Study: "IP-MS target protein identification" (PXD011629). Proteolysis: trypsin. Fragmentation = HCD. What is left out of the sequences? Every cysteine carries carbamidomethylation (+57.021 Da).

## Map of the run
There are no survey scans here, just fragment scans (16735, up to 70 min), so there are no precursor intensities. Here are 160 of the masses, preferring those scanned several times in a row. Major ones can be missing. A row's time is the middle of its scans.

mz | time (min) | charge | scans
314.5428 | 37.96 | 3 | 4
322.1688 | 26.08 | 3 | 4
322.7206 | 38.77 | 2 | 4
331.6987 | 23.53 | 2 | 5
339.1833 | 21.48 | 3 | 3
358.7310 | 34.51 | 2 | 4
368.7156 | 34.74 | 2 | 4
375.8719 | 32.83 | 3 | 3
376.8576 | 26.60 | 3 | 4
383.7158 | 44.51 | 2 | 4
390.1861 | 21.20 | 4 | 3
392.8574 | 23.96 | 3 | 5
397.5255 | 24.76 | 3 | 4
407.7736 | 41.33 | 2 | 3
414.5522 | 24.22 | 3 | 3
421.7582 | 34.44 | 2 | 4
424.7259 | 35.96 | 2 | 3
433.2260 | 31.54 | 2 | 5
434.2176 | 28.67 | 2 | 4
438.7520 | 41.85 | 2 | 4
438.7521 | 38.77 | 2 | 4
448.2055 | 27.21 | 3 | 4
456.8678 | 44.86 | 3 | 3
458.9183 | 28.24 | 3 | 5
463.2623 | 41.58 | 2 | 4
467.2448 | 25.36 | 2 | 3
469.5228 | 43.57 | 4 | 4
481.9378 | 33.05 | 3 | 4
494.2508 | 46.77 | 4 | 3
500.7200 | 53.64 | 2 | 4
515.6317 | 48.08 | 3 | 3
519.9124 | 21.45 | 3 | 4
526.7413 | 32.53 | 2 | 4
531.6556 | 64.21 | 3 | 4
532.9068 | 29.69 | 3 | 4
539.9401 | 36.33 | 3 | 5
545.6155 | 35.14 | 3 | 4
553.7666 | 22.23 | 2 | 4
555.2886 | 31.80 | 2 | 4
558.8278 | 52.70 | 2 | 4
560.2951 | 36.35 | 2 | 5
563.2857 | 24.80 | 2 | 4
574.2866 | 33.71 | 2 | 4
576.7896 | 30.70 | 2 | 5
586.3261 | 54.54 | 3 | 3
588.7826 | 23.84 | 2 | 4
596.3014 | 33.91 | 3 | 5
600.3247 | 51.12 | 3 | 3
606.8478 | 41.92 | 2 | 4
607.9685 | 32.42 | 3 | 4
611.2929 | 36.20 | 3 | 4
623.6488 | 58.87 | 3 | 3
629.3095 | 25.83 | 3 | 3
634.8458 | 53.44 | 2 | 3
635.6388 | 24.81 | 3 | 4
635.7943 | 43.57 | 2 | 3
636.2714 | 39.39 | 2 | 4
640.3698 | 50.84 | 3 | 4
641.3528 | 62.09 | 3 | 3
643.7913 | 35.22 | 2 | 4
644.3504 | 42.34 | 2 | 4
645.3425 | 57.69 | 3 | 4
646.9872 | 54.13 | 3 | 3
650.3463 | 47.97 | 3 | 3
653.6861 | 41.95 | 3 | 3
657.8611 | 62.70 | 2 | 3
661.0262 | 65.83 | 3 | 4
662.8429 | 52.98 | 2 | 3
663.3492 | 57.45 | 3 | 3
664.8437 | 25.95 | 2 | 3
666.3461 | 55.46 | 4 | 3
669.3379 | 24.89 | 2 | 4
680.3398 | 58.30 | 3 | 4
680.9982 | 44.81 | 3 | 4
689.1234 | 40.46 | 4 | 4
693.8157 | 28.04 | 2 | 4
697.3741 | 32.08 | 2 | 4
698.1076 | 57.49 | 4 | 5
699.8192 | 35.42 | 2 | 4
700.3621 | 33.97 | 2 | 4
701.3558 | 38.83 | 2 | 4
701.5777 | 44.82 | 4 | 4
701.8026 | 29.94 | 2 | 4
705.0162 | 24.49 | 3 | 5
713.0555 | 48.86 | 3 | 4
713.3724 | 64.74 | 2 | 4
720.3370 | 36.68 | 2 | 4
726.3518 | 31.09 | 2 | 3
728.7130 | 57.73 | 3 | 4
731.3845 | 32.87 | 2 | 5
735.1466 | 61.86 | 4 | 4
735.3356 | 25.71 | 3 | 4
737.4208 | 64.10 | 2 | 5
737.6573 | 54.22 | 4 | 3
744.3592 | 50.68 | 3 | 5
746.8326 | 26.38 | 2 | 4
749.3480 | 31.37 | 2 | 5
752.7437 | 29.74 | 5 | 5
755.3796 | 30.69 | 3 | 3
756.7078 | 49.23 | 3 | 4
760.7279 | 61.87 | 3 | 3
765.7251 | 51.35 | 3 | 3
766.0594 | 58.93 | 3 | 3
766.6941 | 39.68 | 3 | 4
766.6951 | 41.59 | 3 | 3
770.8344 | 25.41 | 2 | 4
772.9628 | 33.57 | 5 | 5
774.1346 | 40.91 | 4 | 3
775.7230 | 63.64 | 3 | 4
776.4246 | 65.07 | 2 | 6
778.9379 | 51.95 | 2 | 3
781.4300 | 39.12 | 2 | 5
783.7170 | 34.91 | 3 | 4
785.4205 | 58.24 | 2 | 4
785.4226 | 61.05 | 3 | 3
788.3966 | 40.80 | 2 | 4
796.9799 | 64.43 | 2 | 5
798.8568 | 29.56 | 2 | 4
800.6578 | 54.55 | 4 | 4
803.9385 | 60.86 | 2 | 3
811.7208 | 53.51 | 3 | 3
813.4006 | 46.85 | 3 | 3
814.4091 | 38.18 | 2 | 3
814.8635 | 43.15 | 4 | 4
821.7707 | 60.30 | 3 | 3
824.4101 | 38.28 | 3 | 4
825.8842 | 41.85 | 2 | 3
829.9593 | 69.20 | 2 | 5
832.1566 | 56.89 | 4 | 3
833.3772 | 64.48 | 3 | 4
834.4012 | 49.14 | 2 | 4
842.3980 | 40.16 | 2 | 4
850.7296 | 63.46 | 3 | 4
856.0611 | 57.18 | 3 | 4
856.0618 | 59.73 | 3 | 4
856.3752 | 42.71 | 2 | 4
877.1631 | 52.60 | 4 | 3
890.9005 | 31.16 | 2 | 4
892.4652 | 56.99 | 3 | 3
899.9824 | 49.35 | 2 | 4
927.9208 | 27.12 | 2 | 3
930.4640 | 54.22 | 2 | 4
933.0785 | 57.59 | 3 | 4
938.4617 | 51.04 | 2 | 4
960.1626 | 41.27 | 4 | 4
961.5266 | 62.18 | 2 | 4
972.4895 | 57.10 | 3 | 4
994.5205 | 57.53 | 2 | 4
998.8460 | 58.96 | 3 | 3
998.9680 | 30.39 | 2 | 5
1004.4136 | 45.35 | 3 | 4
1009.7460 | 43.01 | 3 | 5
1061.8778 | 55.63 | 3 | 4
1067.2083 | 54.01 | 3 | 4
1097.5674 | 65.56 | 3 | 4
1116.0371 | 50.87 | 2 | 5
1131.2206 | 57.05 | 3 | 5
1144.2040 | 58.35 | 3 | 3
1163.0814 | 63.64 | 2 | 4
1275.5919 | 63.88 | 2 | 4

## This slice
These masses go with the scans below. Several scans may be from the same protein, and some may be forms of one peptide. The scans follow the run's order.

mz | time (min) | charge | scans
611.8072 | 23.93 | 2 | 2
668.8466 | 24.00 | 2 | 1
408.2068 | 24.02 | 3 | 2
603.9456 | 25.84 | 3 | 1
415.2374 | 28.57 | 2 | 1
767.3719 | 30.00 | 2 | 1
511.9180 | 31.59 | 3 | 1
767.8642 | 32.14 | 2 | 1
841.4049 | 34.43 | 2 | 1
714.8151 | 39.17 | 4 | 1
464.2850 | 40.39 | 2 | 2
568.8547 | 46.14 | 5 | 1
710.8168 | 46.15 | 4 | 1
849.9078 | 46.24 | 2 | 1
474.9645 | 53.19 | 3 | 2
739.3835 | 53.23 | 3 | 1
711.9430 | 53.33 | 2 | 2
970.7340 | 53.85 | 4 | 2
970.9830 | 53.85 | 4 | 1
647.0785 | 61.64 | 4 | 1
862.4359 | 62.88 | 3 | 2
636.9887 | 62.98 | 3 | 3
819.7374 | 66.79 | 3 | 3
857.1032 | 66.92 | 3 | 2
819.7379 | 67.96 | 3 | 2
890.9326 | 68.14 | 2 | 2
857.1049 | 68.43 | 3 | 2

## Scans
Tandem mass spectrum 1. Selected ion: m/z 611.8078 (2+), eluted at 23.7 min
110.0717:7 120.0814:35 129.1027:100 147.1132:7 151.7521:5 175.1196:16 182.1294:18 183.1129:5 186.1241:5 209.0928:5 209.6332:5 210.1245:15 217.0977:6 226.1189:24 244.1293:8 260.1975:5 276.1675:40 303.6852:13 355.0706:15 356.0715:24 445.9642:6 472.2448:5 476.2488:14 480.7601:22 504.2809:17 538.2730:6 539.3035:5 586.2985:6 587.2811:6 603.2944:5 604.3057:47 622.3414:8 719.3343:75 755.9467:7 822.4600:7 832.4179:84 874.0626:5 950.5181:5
Interpreted peaks:
120.08  imm. F
175.12  y1
244.13  internal-DK
276.17  y2
472.24  y8-NH3++
476.25  y4
480.76  y8++
504.28  b4
538.27  y9++
586.30  y5-H2O
587.28  y5-NH3
603.29  prec-NH3++
604.31  y5
719.33  y6
832.42  y7
Candidate peptides:
* FDKLDQAETR [0.99]

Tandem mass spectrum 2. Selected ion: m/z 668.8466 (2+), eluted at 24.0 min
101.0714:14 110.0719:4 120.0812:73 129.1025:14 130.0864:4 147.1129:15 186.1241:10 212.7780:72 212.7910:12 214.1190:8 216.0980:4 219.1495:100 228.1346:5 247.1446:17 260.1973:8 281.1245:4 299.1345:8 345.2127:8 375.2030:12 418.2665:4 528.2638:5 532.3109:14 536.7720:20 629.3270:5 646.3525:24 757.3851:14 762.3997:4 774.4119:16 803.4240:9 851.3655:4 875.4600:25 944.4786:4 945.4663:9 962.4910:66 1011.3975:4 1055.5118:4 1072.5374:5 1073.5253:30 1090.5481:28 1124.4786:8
Interpreted peaks:
101.07  imm. Q
120.08  imm. F
129.10  y1-H2O
130.09  y1-NH3
147.11  y1
216.10  internal-QS
219.15  a2
228.13  internal-VQ
247.14  b2
260.20  y2
375.20  b3
418.27  y4
532.31  y5
536.77  y10-H2O++
629.33  y6-NH3
646.35  y6
757.39  y7-NH3
774.41  y7
875.46  y8
944.48  y9-H2O
945.47  y9-NH3
962.49  y9
1072.54  y10-H2O
1073.53  y10-NH3
1090.55  y10
Candidate peptides:
* FVQSTQNNGTLK [0.99]

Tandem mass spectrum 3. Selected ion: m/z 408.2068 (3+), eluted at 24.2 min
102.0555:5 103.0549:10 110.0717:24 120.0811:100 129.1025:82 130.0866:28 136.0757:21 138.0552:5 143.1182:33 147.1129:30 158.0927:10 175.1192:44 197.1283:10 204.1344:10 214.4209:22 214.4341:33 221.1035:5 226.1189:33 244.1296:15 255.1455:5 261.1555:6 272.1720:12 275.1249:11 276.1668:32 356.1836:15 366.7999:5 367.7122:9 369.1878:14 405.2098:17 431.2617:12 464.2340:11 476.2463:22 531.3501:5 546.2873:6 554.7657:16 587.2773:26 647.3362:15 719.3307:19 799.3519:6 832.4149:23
Same neutral mass as scan 1, in a different charge state and at about the same time. Shared peaks include scan 1's y1, y2, y4, y6 and y7.
Interpreted peaks:
102.06  imm. E
120.08  imm. F
158.09  y1-NH3
175.12  y1
244.13  b4-NH3++
276.17  y2
405.21  y3
476.25  y4
587.28  y5-NH3
719.33  y6
832.41  y7
Candidate peptides:
* FDKLDQAETR [0.99]

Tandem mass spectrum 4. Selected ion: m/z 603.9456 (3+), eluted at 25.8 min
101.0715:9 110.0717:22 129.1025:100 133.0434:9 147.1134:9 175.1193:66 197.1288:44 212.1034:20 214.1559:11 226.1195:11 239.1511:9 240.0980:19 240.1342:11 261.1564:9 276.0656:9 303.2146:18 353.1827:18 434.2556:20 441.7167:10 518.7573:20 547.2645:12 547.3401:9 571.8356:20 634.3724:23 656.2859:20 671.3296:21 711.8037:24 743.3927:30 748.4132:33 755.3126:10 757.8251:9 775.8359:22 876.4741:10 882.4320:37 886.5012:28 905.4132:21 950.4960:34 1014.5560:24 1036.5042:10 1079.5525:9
Interpreted peaks:
101.07  a1
133.04  imm. C(cam)
175.12  y1
214.16  a2
303.21  y2
353.18  b3-NH3
434.26  y3
518.76  y8++
547.34  y4
634.37  y5
656.29  y10++
711.80  y11-NH3++
748.41  y6
755.31  b6-H2O
775.84  y12-NH3++
876.47  y7
1036.50  y8
Candidate peptides:
* QLQQCDCQNSLMKR at M+1 [0.99]

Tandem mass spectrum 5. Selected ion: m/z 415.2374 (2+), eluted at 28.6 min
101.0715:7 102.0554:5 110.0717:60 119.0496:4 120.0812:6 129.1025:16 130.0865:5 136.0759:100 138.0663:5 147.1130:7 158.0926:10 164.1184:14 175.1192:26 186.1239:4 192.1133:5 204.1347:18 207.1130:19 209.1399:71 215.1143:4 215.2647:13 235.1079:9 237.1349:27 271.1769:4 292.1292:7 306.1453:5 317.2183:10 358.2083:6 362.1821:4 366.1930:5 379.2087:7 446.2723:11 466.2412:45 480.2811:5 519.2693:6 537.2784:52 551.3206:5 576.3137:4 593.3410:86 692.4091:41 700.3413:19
Interpreted peaks:
110.07  imm. H
120.08  imm. F
158.09  y1-NH3
175.12  y1
209.14  a2
237.13  b2
271.18  y2-NH3
306.15  internal-FAS
358.21  y3-NH3
366.19  b3-H2O
446.27  y4
576.31  y5-NH3
593.34  y5
692.41  y6
Candidate peptides:
* HVFASLR [0.99]
Probable second peptide in the scan: GAYASFGR [z=2] - b3 292.13, y3 379.21, y4 466.24, y5 537.28, y6 700.34

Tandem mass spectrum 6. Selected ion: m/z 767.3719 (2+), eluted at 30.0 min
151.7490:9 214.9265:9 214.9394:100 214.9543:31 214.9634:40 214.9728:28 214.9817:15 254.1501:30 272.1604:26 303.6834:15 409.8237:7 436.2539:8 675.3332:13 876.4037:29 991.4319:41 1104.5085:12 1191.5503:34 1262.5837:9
Interpreted peaks:
254.15  b3-H2O
272.16  b3
675.33  y6
876.40  y8
991.43  y9
1104.51  y10
1191.55  y11
1262.58  y12
Candidate peptides:
* ASLASLDSNPSTNEK [0.90]

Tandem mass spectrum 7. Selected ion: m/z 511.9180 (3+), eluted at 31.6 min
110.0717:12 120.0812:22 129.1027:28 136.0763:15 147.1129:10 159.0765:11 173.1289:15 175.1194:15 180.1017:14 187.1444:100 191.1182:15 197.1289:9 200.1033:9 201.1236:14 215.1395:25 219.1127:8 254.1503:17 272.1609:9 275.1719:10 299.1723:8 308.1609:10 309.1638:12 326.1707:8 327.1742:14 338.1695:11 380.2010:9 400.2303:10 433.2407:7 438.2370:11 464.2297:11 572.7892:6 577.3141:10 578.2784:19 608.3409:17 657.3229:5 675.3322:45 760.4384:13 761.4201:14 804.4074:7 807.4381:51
Interpreted peaks:
129.10  y1-H2O
147.11  y1
159.08  b2
254.15  b3-H2O
272.16  b3
338.17  y6++
578.28  y5
657.32  y6-H2O
675.33  y6
Candidate peptides:
* ASLASLDSNPSTNEK [0.90]
Probable second peptide in the scan: TIAQAVYGAK [z=2] - b2 215.14, y3 275.17, y4 438.24, y6 608.34, y8 807.44

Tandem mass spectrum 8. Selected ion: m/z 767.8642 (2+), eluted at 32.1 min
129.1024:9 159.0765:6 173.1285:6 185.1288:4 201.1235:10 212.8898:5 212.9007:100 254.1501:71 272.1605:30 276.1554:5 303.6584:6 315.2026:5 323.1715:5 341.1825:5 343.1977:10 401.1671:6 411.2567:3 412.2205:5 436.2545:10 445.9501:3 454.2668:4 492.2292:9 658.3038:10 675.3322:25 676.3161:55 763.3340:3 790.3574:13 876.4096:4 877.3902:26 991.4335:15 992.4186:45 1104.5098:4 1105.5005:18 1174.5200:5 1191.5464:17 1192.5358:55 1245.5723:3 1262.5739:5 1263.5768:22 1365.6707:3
Compared with scan 7, the neutral mass is about 0.98 Da heavier. Shared peaks include that scan's b2 and b3. Shifted by that mass: that scan's y6 to 676.32.
Interpreted peaks:
129.10  y1-H2O
159.08  b2
173.13  internal-SL-CO
185.13  internal-LA
201.12  internal-SL
254.15  b3-H2O
272.16  b3
276.16  y2
315.20  a4
343.20  b4
401.17  internal-PSTN[+0.9840]
412.22  b5-H2O
492.23  y4
658.30  y6-H2O
676.32  y6
790.36  y7
877.39  y8
992.42  y9
1105.50  y10
1174.52  y11-H2O
1192.54  y11
1263.58  y12
Candidate peptides:
* ASLASLDSNPSTN[+0.9840]EK [0.95]

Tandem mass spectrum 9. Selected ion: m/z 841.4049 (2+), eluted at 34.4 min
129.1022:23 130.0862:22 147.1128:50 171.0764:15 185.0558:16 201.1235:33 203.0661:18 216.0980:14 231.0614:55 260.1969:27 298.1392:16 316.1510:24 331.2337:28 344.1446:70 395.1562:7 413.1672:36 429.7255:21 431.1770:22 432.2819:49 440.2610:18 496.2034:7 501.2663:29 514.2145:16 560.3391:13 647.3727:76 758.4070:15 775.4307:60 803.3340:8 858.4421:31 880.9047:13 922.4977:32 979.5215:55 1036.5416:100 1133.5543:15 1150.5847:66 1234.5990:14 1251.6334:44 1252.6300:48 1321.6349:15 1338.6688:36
Interpreted peaks:
129.10  y1-H2O
130.09  y1-NH3
147.11  y1
201.12  internal-LS
203.07  a2
216.10  internal-TN
231.06  b2
260.20  y2
316.15  a3
331.23  y3
344.14  b3
413.17  b4-H2O
431.18  b4
432.28  y4
514.21  b5-H2O
560.34  y5
647.37  y6
758.41  y7-NH3
775.43  y7
922.50  y8
979.52  y9
1036.54  y10
1133.55  y11-NH3
1150.58  y11
1234.60  y12-NH3
1251.63  y12
1252.63  y12 isotope
1321.63  y13-NH3
1338.67  y13
Candidate peptides:
* DDLSTNGGFQSQTAIK [0.99]

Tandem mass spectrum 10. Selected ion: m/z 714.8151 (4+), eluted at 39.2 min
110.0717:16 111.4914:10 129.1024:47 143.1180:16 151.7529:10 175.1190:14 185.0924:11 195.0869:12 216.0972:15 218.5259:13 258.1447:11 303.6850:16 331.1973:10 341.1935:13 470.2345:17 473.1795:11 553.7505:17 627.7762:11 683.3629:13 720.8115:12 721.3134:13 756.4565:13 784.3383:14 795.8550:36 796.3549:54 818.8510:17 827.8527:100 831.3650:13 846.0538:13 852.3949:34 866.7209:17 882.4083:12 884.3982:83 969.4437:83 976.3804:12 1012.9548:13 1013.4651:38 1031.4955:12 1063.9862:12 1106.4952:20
Interpreted peaks:
110.07  imm. H
129.10  y1-H2O
185.09  internal-PS
195.09  internal-GH
216.10  internal-SQ
258.14  internal-SGL
341.19  y3
470.23  y4
473.18  internal-PSCQ
553.75  y10++
784.34  y13++
795.86  y14-CH4SO++
796.35  b22+++
818.85  y14-H2O++
827.85  y14++
852.39  y15-CH4SO++
866.72  y23+++
882.41  y8
884.40  y15++
969.44  y9
976.38  b10
1012.95  y18++
1106.50  y10
Candidate peptides:
* GSNPSCQTSGLLSQWM[+15.9949]HSTSSHEGHK [0.90]

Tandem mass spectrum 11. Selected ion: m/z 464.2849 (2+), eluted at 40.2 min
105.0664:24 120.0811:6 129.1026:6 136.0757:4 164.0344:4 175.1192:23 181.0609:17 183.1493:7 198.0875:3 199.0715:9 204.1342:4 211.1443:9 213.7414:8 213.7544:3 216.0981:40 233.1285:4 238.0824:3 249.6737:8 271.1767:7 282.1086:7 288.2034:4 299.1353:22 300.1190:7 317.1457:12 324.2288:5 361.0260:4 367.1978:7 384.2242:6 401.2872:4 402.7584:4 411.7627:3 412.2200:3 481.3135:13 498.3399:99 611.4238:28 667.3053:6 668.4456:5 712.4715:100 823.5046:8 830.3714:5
Interpreted peaks:
175.12  y1
183.15  internal-LP-CO
198.09  b2-H2O
199.07  b2-NH3
211.14  internal-LP
216.10  b2
249.67  y4++
271.18  y2-NH3
288.20  y2
299.14  b3-H2O
300.12  b3-NH3
317.15  b3
324.23  internal-LPI
401.29  y3
411.76  y7-H2O++
412.22  b4-H2O
481.31  y4-NH3
498.34  y4
611.42  y5
712.47  y6
823.50  y7-NH3
Candidate peptides:
* SQTLPIIR [0.99]

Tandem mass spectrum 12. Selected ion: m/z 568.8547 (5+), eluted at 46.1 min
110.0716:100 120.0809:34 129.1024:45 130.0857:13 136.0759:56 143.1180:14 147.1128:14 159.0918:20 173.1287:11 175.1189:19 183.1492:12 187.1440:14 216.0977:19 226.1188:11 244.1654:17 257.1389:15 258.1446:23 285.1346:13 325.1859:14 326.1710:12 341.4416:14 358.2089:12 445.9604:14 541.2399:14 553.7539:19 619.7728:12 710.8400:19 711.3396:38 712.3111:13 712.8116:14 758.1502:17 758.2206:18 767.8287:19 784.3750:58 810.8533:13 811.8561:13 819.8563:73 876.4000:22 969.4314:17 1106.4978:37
Against scan 10, this peptide measures about 15.99 Da lighter. Recurring here: scan 10's y9, y10 and y10++. Shifted by that mass, divided by the ion's charge: that scan's y14++ to 819.86, y15++ to 876.40.
Interpreted peaks:
110.07  imm. H
129.10  y1-H2O
130.09  y1-NH3
147.11  y1
159.09  imm. W
258.14  internal-SGL
553.75  y10++
712.31  y12++
712.81  y12++ isotope
767.83  y13-NH3++
810.85  y14-H2O++
819.86  y14++
876.40  y15++
969.43  y9
1106.50  y10
Candidate peptides:
* GSNPSCQTSGLLSQWMHSTSSHEGHK [0.60]

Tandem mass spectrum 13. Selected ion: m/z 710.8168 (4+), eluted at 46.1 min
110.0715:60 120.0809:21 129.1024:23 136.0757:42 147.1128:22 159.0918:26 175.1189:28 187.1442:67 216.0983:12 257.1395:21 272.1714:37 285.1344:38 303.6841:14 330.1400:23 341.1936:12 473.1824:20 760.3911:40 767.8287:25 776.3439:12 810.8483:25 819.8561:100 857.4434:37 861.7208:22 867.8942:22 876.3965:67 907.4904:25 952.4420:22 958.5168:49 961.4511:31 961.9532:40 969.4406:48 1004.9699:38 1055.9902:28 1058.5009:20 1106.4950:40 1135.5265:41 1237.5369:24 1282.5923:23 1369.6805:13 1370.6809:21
Compared with scan 10, the neutral mass is about 15.99 Da lighter. Shared peaks include that scan's y3, y9 and y10. Shifted by that mass, divided by the ion's charge: scan 10's y13++ to 776.34, y14++ to 819.86, y15++ to 876.40, y18++ to 1004.97.
Interpreted peaks:
110.07  imm. H
129.10  y1-H2O
147.11  y1
159.09  imm. W
216.10  internal-SQ
341.19  y3
473.18  internal-PSCQ
767.83  y13-NH3++
776.34  y13++
810.85  y14-H2O++
819.86  y14++
867.89  y15-NH3++
876.40  y15++
952.44  y17-H2O++
961.45  y17++
961.95  y17++ isotope
969.44  y9
1004.97  y18++
1106.50  y10
1237.54  y11
Candidate peptides:
* GSNPSCQTSGLLSQWMHSTSSHEGHK [0.90]

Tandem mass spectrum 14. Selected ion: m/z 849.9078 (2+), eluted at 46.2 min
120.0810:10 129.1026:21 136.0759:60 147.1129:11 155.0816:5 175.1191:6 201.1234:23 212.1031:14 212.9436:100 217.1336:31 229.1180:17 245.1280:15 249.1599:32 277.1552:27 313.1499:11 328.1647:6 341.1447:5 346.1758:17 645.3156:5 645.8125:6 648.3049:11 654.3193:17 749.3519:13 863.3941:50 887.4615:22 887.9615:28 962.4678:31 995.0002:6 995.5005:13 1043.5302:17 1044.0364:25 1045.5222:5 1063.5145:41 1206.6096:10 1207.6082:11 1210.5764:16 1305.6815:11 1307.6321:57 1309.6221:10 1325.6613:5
Interpreted peaks:
120.08  imm. F
136.08  imm. Y
175.12  y1
201.12  a2
217.13  internal-PF-CO
229.12  b2
245.13  internal-PF
249.16  internal-LY-CO
277.16  internal-LY
328.16  internal-PFT-H2O
346.18  internal-PFT
645.32  y12-H2O++
645.81  y12-NH3++
648.30  y6
654.32  y12++
749.35  y7
863.39  y8
962.47  y9
1063.51  y10
1210.58  y11
1307.63  y12
Candidate peptides:
* DLYPFTVNTSNQGSR [0.99]

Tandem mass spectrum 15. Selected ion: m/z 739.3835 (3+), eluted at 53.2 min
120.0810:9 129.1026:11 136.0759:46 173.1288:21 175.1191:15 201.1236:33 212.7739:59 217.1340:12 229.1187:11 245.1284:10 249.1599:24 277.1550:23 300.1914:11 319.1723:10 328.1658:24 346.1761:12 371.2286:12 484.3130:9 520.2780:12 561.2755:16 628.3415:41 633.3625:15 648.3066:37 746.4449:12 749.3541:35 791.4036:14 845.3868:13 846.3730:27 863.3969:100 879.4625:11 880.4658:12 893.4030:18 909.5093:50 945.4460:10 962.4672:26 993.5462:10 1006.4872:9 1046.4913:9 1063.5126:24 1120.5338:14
Against scan 14, the neutral mass is about 517.33 Da heavier. Shared peaks include scan 14's y1, y6, y7, y8, y9 and y10. Shifted by that mass: scan 14's b2 to 746.44 (b6 here).
Interpreted peaks:
120.08  imm. F
136.08  imm. Y
175.12  y1
217.13  internal-PF-CO
229.12  internal-DL
245.13  internal-PF
249.16  a2
277.16  b2
319.17  y3
328.17  internal-PFT-H2O
346.18  internal-PFT
520.28  internal-YLKD
561.28  y5
633.36  b5
648.31  y6
746.44  b6
749.35  y7
845.39  y8-H2O
846.37  y8-NH3
863.40  y8
909.51  b7
945.45  y9-NH3
962.47  y9
1046.49  y10-NH3
1063.51  y10
Candidate peptides:
* IYLKDLYPFTVNTSNQGSR [0.99]
Probable second peptide in the scan: SLVALLVETQM[+15.9949]KK [z=2] - b2 201.12, b3 300.19, b4 371.23, b5 484.31, y7 879.46

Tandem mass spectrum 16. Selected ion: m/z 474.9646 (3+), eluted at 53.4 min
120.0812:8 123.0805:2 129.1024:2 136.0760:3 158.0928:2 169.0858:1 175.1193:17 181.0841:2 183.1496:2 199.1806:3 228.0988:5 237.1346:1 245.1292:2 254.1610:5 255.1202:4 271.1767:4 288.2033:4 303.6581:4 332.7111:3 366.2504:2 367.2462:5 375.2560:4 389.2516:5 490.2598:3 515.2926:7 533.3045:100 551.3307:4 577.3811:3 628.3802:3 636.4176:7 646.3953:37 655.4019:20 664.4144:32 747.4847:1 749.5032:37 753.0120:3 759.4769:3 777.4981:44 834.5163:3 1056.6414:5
Interpreted peaks:
158.09  y1-NH3
175.12  y1
183.15  a2
254.16  internal-PR
271.18  y2-NH3
288.20  y2
332.71  b6++
367.25  b3
389.25  y3
515.29  y5-H2O
533.30  y5
551.33  internal-PRPLS
577.38  b5
628.38  y6-H2O
636.42  a6
646.40  y6
655.40  y12++
664.41  b6
749.50  a7
759.48  y7
777.50  b7
1056.64  y10
Candidate peptides:
* IPRPLSLIGSTLR [0.99]

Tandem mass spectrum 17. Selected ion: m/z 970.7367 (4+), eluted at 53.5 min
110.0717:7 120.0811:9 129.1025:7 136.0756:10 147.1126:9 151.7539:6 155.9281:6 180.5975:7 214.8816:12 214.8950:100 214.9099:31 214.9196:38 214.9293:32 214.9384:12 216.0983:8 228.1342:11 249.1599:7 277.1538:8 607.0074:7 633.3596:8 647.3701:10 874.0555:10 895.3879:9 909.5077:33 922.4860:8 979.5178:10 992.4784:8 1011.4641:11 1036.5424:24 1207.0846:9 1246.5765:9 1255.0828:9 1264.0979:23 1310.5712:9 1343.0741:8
Interpreted peaks:
120.08  imm. F
129.10  y1-H2O
136.08  imm. Y
147.11  y1
249.16  a2
277.15  b2
633.36  b5
647.37  y6
909.51  b7
979.52  y9
1036.54  y10
1255.08  y24-NH3++
Candidate peptides:
* IYLKDLYPFTVNTSNQGSRDDLSTNGGFQSQTAIK at M+1 [0.50]
* IYLKDLYPFTVNTSNQGSRDDLSTN[+0.9840]GGFQSQTAIK [0.05]
Deamidation and a 13C precursor both add about 1 Da.

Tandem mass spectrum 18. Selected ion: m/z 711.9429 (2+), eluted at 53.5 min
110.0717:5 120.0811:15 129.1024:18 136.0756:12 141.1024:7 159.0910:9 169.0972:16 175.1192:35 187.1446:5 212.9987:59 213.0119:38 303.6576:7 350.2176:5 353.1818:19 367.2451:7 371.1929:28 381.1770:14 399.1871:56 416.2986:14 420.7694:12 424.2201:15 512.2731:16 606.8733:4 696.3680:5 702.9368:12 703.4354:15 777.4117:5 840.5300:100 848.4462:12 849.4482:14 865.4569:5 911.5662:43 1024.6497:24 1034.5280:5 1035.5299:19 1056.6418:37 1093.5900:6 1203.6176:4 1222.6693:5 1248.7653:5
Same neutral mass as scan 16, in a different charge state and at about the same time. Recurring here: scan 16's b3, y1 and y10.
Interpreted peaks:
175.12  y1
350.22  b3-NH3
367.25  b3
606.87  y11++
702.94  prec-H2O++
703.44  prec-NH3++
1056.64  y10
1248.77  b12
Candidate peptides:
* IPRPLSLIGSTLR [0.90]

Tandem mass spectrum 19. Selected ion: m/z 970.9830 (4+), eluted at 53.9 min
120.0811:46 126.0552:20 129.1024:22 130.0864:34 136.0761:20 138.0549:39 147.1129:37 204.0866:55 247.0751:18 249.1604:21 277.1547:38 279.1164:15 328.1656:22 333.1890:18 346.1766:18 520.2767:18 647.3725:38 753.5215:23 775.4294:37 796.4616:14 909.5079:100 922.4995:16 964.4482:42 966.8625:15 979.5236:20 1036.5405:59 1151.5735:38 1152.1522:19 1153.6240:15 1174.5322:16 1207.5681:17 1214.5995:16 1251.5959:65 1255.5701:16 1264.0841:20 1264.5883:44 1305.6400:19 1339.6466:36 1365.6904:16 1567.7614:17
Interpreted peaks:
120.08  imm. F
129.10  y1-H2O
130.09  y1-NH3
136.08  imm. Y
147.11  y1
249.16  a2
277.15  b2
328.17  internal-PFT-H2O
346.18  internal-PFT
520.28  internal-YLKD
647.37  y6
775.43  y7
909.51  b7
922.50  y8
979.52  y9
1036.54  y10
1151.57  y11
1153.62  b9
1207.57  b33+++
1214.60  b21++
1255.57  y24-NH3++
1264.08  y24++
1264.59  y24++ isotope
1305.64  b23-H2O++
1339.65  y13
1567.76  y15
Candidate peptides:
* IYLKDLYPFTVNTSNQGSRDDLSTN[+0.9840]GGFQSQTAIK at M+1 [0.90]

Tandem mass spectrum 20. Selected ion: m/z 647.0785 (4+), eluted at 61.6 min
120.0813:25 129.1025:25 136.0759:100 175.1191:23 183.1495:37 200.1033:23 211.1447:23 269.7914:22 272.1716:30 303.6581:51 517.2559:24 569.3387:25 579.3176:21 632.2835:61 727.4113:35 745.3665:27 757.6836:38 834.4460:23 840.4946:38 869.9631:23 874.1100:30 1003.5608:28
Interpreted peaks:
136.08  imm. Y
175.12  y1
183.15  internal-PL-CO
200.10  internal-QA
211.14  internal-PL
272.17  y2
517.26  y4
569.34  b5
632.28  y5
727.41  b7
745.37  y6
840.49  b8
1003.56  b9
Candidate peptides:
* KQAQIASLYM[+15.9949]PLYGM[+15.9949]LLDNMPR [0.90]

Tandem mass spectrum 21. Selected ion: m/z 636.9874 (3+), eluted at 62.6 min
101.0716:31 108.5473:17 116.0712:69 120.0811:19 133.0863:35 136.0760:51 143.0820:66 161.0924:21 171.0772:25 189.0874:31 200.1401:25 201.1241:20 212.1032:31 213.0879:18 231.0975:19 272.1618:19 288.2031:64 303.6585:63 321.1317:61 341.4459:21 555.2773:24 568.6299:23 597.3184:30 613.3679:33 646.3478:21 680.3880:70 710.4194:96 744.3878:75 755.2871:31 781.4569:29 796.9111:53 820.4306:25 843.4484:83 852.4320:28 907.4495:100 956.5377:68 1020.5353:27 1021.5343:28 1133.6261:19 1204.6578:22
Interpreted peaks:
101.07  imm. Q
120.08  imm. F
136.08  imm. Y
161.09  a2
171.08  b2-H2O
189.09  b2
272.16  internal-SAL
597.32  y4
646.35  y10++
680.39  y5-CH4SO
744.39  y5
796.91  y13++
843.45  y6-CH4SO
852.43  y14-NH3++
907.45  y6
956.54  y7-CH4SO
1020.54  y7
1021.53  y7 isotope
1133.63  y8
1204.66  y9
Candidate peptides:
* STQTEASALLYFFM[+15.9949]RK [0.99]

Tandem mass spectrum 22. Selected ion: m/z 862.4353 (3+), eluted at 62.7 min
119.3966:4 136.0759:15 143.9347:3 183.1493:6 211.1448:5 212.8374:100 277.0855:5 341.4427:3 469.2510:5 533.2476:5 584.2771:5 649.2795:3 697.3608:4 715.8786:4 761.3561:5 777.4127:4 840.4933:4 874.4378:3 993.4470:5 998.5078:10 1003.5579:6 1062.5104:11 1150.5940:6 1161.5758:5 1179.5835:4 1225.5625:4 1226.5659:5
Interpreted peaks:
136.08  imm. Y
469.25  y4-CH4SO
533.25  y4
584.28  y5-CH4SO
697.36  y6-CH4SO
761.36  y6
840.49  b8
874.44  y7
998.51  y9-CH4SO
1003.56  b9
1062.51  y9
1150.59  b10
1161.58  y10-CH4SO
1225.56  y10
1226.57  y10 isotope
Candidate peptides:
* KQAQIASLYM[+15.9949]PLYGMLLDNM[+15.9949]PR [0.90]

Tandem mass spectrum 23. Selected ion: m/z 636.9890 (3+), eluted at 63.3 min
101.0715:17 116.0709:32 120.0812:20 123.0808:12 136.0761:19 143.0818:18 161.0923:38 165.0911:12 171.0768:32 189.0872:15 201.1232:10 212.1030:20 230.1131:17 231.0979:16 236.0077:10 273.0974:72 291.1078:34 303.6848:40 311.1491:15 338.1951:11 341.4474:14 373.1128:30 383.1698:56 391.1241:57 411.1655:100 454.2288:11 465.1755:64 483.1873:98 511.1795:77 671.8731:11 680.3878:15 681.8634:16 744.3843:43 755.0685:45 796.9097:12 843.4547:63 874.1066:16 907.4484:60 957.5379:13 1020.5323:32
The same precursor as scan 21. The peaks in common include that scan's b2, y5, y6, y7 and y13++.
Interpreted peaks:
101.07  imm. Q
120.08  imm. F
136.08  imm. Y
161.09  a2
171.08  b2-H2O
189.09  b2
212.10  internal-ASA-H2O
230.11  internal-ASA
454.23  y6++
680.39  y5-CH4SO
681.86  y11++
744.38  y5
796.91  y13++
843.45  y6-CH4SO
907.45  y6
1020.53  y7
Candidate peptides:
* STQTEASALLYFFM[+15.9949]RK [0.90]

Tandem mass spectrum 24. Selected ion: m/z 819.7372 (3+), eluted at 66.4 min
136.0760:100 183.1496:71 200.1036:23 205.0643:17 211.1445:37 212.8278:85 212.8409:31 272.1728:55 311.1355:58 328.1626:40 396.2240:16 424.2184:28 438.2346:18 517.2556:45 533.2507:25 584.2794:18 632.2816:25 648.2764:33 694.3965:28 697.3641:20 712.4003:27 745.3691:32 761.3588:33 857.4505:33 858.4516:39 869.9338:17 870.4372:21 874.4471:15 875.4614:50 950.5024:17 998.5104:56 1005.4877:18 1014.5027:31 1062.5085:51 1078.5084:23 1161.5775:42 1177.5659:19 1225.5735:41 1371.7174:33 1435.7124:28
Against scan 22, this peptide measures about 128.09 Da lighter. Shared peaks include that scan's y9 and y10. Moved by the same mass: scan 22's b8 to 712.40 (b7 here), b9 to 875.46 (b8 here).
Interpreted peaks:
136.08  imm. Y
183.15  internal-PL-CO
200.10  b2
205.06  internal-GM[+15.9949]
211.14  internal-PL
272.17  y2
311.14  b3-NH3
328.16  b3
424.22  b4-NH3
517.26  y4
632.28  y5
694.40  b7-H2O
712.40  b7
745.37  y6
857.45  b8-H2O
858.45  y7
875.46  b8
998.51  y9-CH4SO
1005.49  y8
1062.51  y9
1161.58  y10-CH4SO
1225.57  y10
1371.72  y12-CH4SO
1435.71  y12
Candidate peptides:
* QAQIASLYM[+15.9949]PLYGM[+15.9949]LLDNMPR [0.70]
* QAQIASLYM[+15.9949]PLYGMLLDNM[+15.9949]PR [0.25]
Too few site-determining ions to place the modification firmly.

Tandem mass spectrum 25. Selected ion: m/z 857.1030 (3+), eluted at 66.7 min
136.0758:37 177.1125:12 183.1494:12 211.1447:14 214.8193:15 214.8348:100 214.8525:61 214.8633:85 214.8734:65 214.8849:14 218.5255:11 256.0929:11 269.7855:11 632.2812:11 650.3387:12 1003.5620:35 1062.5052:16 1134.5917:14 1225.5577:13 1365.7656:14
Against scan 22, the neutral mass is about 16.00 Da lighter. Recurring here: scan 22's b9, y9 and y10. Shifted by that mass: that scan's b10 to 1134.59.
Interpreted peaks:
136.08  imm. Y
632.28  y5
1003.56  b9
1062.51  y9
1134.59  b10
1225.56  y10
Candidate peptides:
* KQAQIASLYMPLYGM[+15.9949]LLDNMPR [0.60]

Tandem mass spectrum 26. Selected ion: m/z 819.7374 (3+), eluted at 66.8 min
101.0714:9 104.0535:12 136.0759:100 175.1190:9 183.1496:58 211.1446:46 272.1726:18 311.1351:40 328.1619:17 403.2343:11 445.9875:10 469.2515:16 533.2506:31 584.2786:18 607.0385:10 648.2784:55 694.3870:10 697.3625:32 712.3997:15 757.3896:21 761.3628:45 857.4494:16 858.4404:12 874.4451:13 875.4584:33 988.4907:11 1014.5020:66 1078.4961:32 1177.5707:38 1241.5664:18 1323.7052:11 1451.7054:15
Against scan 22, this peptide measures about 128.09 Da lighter. Recurring here: scan 22's y4, y6 and y7. Moved by the same mass: that scan's b8 to 712.40 (b7 here), b9 to 875.46 (b8 here).
Interpreted peaks:
101.07  a1
104.05  imm. M
136.08  imm. Y
175.12  y1
183.15  internal-PL-CO
211.14  internal-PL
272.17  y2
311.14  b3-NH3
328.16  b3
469.25  y4-CH4SO
533.25  y4
584.28  y5-CH4SO
648.28  y5
694.39  b7-H2O
697.36  y6-CH4SO
712.40  b7
761.36  y6
857.45  b8-H2O
858.44  b8-NH3
874.45  y7
875.46  b8
988.49  b9-H2O
1014.50  y9-CH4SO
1078.50  y9
1177.57  y10-CH4SO
1241.57  y10
1451.71  y12
Candidate peptides:
* QAQIASLYMPLYGM[+15.9949]LLDNM[+15.9949]PR [0.99]

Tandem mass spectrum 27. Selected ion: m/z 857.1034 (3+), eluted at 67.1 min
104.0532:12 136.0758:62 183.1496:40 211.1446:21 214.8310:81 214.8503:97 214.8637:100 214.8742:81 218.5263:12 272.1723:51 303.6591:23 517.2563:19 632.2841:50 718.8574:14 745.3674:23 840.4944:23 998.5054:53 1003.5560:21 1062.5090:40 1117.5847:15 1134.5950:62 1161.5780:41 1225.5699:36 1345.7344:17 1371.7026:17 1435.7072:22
Relative to scan 22, the neutral mass is about 16.00 Da lighter. The peaks in common include that scan's b8, b9, y9 and y10. Moved by the same mass: scan 22's b10 to 1134.60, y4 to 517.26, y6 to 745.37.
Interpreted peaks:
104.05  imm. M
136.08  imm. Y
183.15  internal-PL-CO
211.14  internal-PL
272.17  y2
517.26  y4
632.28  y5
745.37  y6
840.49  b8
998.51  y9-CH4SO
1003.56  b9
1062.51  y9
1134.60  b10
1161.58  y10-CH4SO
1225.57  y10
1371.70  y12-CH4SO
1435.71  y12
Candidate peptides:
* KQAQIASLYMPLYGM[+15.9949]LLDNMPR [0.90]

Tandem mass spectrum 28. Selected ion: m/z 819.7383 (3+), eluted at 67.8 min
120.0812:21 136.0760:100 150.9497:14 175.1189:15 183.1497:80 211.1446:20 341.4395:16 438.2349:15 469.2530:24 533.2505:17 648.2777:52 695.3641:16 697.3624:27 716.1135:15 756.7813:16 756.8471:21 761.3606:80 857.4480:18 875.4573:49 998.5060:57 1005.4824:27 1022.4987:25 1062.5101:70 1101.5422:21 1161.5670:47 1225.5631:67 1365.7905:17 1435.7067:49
Same precursor as scan 26. A modification may sit on another residue here, which would move the fragments between the two sites. The peaks in common include that scan's b8, y1, y4, y5 and y6.
Interpreted peaks:
136.08  imm. Y
175.12  y1
183.15  internal-PL-CO
211.14  internal-PL
469.25  y4-CH4SO
533.25  y4
648.28  y5
697.36  y6-CH4SO
761.36  y6
857.45  b8-H2O
875.46  b8
998.51  y9-CH4SO
1005.48  y8
1022.50  b9
1062.51  y9
1101.54  b10-H2O
1161.57  y10-CH4SO
1225.56  y10
1435.71  y12
Candidate peptides:
* QAQIASLYM[+15.9949]PLYGMLLDNM[+15.9949]PR [0.90]

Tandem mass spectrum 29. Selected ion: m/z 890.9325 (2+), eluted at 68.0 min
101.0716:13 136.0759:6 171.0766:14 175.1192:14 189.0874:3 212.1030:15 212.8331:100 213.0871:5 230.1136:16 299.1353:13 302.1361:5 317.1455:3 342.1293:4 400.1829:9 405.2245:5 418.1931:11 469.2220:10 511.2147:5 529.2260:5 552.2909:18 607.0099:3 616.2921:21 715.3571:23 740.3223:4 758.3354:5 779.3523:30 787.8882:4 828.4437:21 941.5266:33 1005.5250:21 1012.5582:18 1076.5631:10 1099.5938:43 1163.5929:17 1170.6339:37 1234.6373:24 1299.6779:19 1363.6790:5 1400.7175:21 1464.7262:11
Relative to scan 21, this peptide measures about 128.09 Da lighter. Shared peaks include that scan's b2. Moved by the same mass: scan 21's y4 to 469.22 (y3 here), y5 to 616.29 (y4 here), y6 to 779.35 (y5 here), y8 to 1005.53 (y7 here), y9 to 1076.56 (y8 here).
Interpreted peaks:
101.07  imm. Q
136.08  imm. Y
171.08  b2-H2O
175.12  y1
189.09  b2
212.10  internal-ASA-H2O
230.11  internal-ASA
299.14  b3-H2O
302.14  internal-TEA
317.15  b3
400.18  b4-H2O
405.22  y3-CH4SO
418.19  b4
469.22  y3
529.23  b5-H2O
552.29  y4-CH4SO
616.29  y4
715.36  y5-CH4SO
758.34  b8-H2O
779.35  y5
787.89  y13-H2O++
828.44  y6-CH4SO
941.53  y7-CH4SO
1005.53  y7
1012.56  y8-CH4SO
1076.56  y8
1099.59  y9-CH4SO
1163.59  y9
1170.63  y10-CH4SO
1234.64  y10
1299.68  y11-CH4SO
1363.68  y11
1400.72  y12-CH4SO
1464.73  y12
Candidate peptides:
* STQTEASALLYFFM[+15.9949]R [0.99]

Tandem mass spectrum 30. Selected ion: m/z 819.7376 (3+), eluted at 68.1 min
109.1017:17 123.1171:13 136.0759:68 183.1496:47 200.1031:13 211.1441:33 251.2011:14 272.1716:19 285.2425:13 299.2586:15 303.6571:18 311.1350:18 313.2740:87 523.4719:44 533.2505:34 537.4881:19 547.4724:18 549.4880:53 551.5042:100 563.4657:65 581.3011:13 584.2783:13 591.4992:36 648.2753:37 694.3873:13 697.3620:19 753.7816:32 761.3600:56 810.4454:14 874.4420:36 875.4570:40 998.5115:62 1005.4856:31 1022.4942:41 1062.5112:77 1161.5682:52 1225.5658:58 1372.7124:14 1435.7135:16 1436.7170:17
The same precursor as scan 26. A modification may sit on another residue here, which would move the fragments between the two sites. Recurring here: scan 26's b8, y2, y4, y5, y6 and y7.
Interpreted peaks:
136.08  imm. Y
183.15  internal-PL-CO
200.10  b2
211.14  internal-PL
272.17  y2
311.14  b3-NH3
533.25  y4
581.30  b6-H2O
584.28  y5-CH4SO
648.28  y5
694.39  b7-H2O
697.36  y6-CH4SO
761.36  y6
810.45  y7-CH4SO
874.44  y7
875.46  b8
998.51  y9-CH4SO
1005.49  y8
1022.49  b9
1062.51  y9
1161.57  y10-CH4SO
1225.57  y10
1435.71  y12
1436.72  y12 isotope
Candidate peptides:
* QAQIASLYM[+15.9949]PLYGMLLDNM[+15.9949]PR [0.99]

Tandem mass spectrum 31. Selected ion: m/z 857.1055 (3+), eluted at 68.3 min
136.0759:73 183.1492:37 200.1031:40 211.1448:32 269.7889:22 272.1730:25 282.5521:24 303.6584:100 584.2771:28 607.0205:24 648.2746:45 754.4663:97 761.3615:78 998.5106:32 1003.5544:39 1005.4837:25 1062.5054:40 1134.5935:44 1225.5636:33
Same precursor as scan 27. A modification may sit on another residue here, which would move the fragments between the two sites. Recurring here: that scan's b9, b10, y2, y9 and y10.
Interpreted peaks:
136.08  imm. Y
183.15  internal-PL-CO
200.10  internal-QA
211.14  internal-PL
272.17  y2
584.28  y5-CH4SO
648.27  y5
761.36  y6
998.51  y9-CH4SO
1003.55  b9
1005.48  y8
1062.51  y9
1134.59  b10
1225.56  y10
Candidate peptides:
* KQAQIASLYMPLYGMLLDNM[+15.9949]PR [0.90]

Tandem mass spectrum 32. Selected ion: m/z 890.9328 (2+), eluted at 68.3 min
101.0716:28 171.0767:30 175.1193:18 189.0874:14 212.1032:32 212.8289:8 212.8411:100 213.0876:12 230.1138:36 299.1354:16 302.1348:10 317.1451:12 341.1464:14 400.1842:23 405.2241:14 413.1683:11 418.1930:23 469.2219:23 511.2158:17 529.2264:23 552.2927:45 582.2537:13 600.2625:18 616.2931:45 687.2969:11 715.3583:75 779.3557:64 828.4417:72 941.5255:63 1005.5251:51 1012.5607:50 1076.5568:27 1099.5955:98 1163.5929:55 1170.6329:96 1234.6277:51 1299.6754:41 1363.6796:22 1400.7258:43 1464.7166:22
The same precursor as scan 29 and at about the same time. Recurring here: that scan's y4, y5, y7, y8, y9, y10, y11 and y12.
Interpreted peaks:
101.07  imm. Q
171.08  b2-H2O
175.12  y1
189.09  b2
212.10  internal-ASA-H2O
230.11  internal-ASA
299.14  b3-H2O
302.13  internal-TEA
317.15  b3
400.18  b4-H2O
405.22  y3-CH4SO
418.19  b4
469.22  y3
529.23  b5-H2O
552.29  y4-CH4SO
600.26  b6-H2O
616.29  y4
687.30  b7-H2O
715.36  y5-CH4SO
779.36  y5
828.44  y6-CH4SO
941.53  y7-CH4SO
1005.53  y7
1012.56  y8-CH4SO
1076.56  y8
1099.60  y9-CH4SO
1163.59  y9
1170.63  y10-CH4SO
1234.63  y10
1299.68  y11-CH4SO
1363.68  y11
1400.73  y12-CH4SO
1464.72  y12
Candidate peptides:
* STQTEASALLYFFM[+15.9949]R [0.99]

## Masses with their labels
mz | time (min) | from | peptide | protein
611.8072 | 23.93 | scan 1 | FDKLDQAETR | DOCK10
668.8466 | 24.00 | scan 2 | FVQSTQNNGTLK | DOCK10
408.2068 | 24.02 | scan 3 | FDKLDQAETR | DOCK10
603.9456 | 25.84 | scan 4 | QLQQCDCQNSLMKR at M+1 | DOCK10
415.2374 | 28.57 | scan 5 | HVFASLR | DOCK10 (or a close relative)
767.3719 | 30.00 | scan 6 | ASLASLDSNPSTNEK | DOCK10
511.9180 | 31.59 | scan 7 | ASLASLDSNPSTNEK | DOCK10
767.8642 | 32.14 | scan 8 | ASLASLDSNPSTN[+0.9840]EK | DOCK10
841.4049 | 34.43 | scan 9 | DDLSTNGGFQSQTAIK | DOCK10
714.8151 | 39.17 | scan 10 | GSNPSCQTSGLLSQWM[+15.9949]HSTSSHEGHK | DOCK10
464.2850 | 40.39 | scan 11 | SQTLPIIR | DOCK10
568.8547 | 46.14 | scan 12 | GSNPSCQTSGLLSQWMHSTSSHEGHK (uncertain) | DOCK10, if the peptide is right
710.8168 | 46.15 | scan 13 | GSNPSCQTSGLLSQWMHSTSSHEGHK | DOCK10
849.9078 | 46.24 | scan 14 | DLYPFTVNTSNQGSR | DOCK10
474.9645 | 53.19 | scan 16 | IPRPLSLIGSTLR | DOCK10
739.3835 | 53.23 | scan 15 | IYLKDLYPFTVNTSNQGSR | DOCK10
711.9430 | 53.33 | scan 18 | IPRPLSLIGSTLR | DOCK10
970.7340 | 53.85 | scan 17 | IYLKDLYPFTVNTSNQGSRDDLSTNGGFQSQTAIK at M+1 (only a guess) | DOCK10, if the peptide is right
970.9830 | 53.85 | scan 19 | IYLKDLYPFTVNTSNQGSRDDLSTN[+0.9840]GGFQSQTAIK at M+1 | DOCK10
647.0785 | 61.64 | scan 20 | KQAQIASLYM[+15.9949]PLYGM[+15.9949]LLDNMPR | DOCK10
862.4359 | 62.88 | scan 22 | KQAQIASLYM[+15.9949]PLYGMLLDNM[+15.9949]PR | DOCK10
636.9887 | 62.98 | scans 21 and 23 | STQTEASALLYFFM[+15.9949]RK | DOCK10
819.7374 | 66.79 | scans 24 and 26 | QAQIASLYMPLYGM[+15.9949]LLDNM[+15.9949]PR | DOCK10
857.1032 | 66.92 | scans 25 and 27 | KQAQIASLYMPLYGM[+15.9949]LLDNMPR | DOCK10
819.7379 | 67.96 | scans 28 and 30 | QAQIASLYM[+15.9949]PLYGMLLDNM[+15.9949]PR | DOCK10
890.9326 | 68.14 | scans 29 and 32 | STQTEASALLYFFM[+15.9949]R | DOCK10
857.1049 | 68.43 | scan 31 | KQAQIASLYMPLYGMLLDNM[+15.9949]PR | DOCK10

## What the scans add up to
- Scans 1, 2, 3, 4, 5, 6, 7, 8, 9, 10, 11, 13, 14, 15, 16, 18, 19, 20, 21, 22, 23, 24, 26, 27, 28, 29, 30, 31 and 32: 16 peptides of Dedicator of cytokinesis protein 10 (DOCK10, Q96BY6, Homo sapiens). These scans cover residues 1197-1253, 1288-1302, 1313-1335, 1397-1434, 1438-1445, 1504-1517, 1537-1543 and 1578-1593 of its 2186 residues. 1 of the peptides could also come from a close relative. Scans 12, 17 and 25 may belong here too.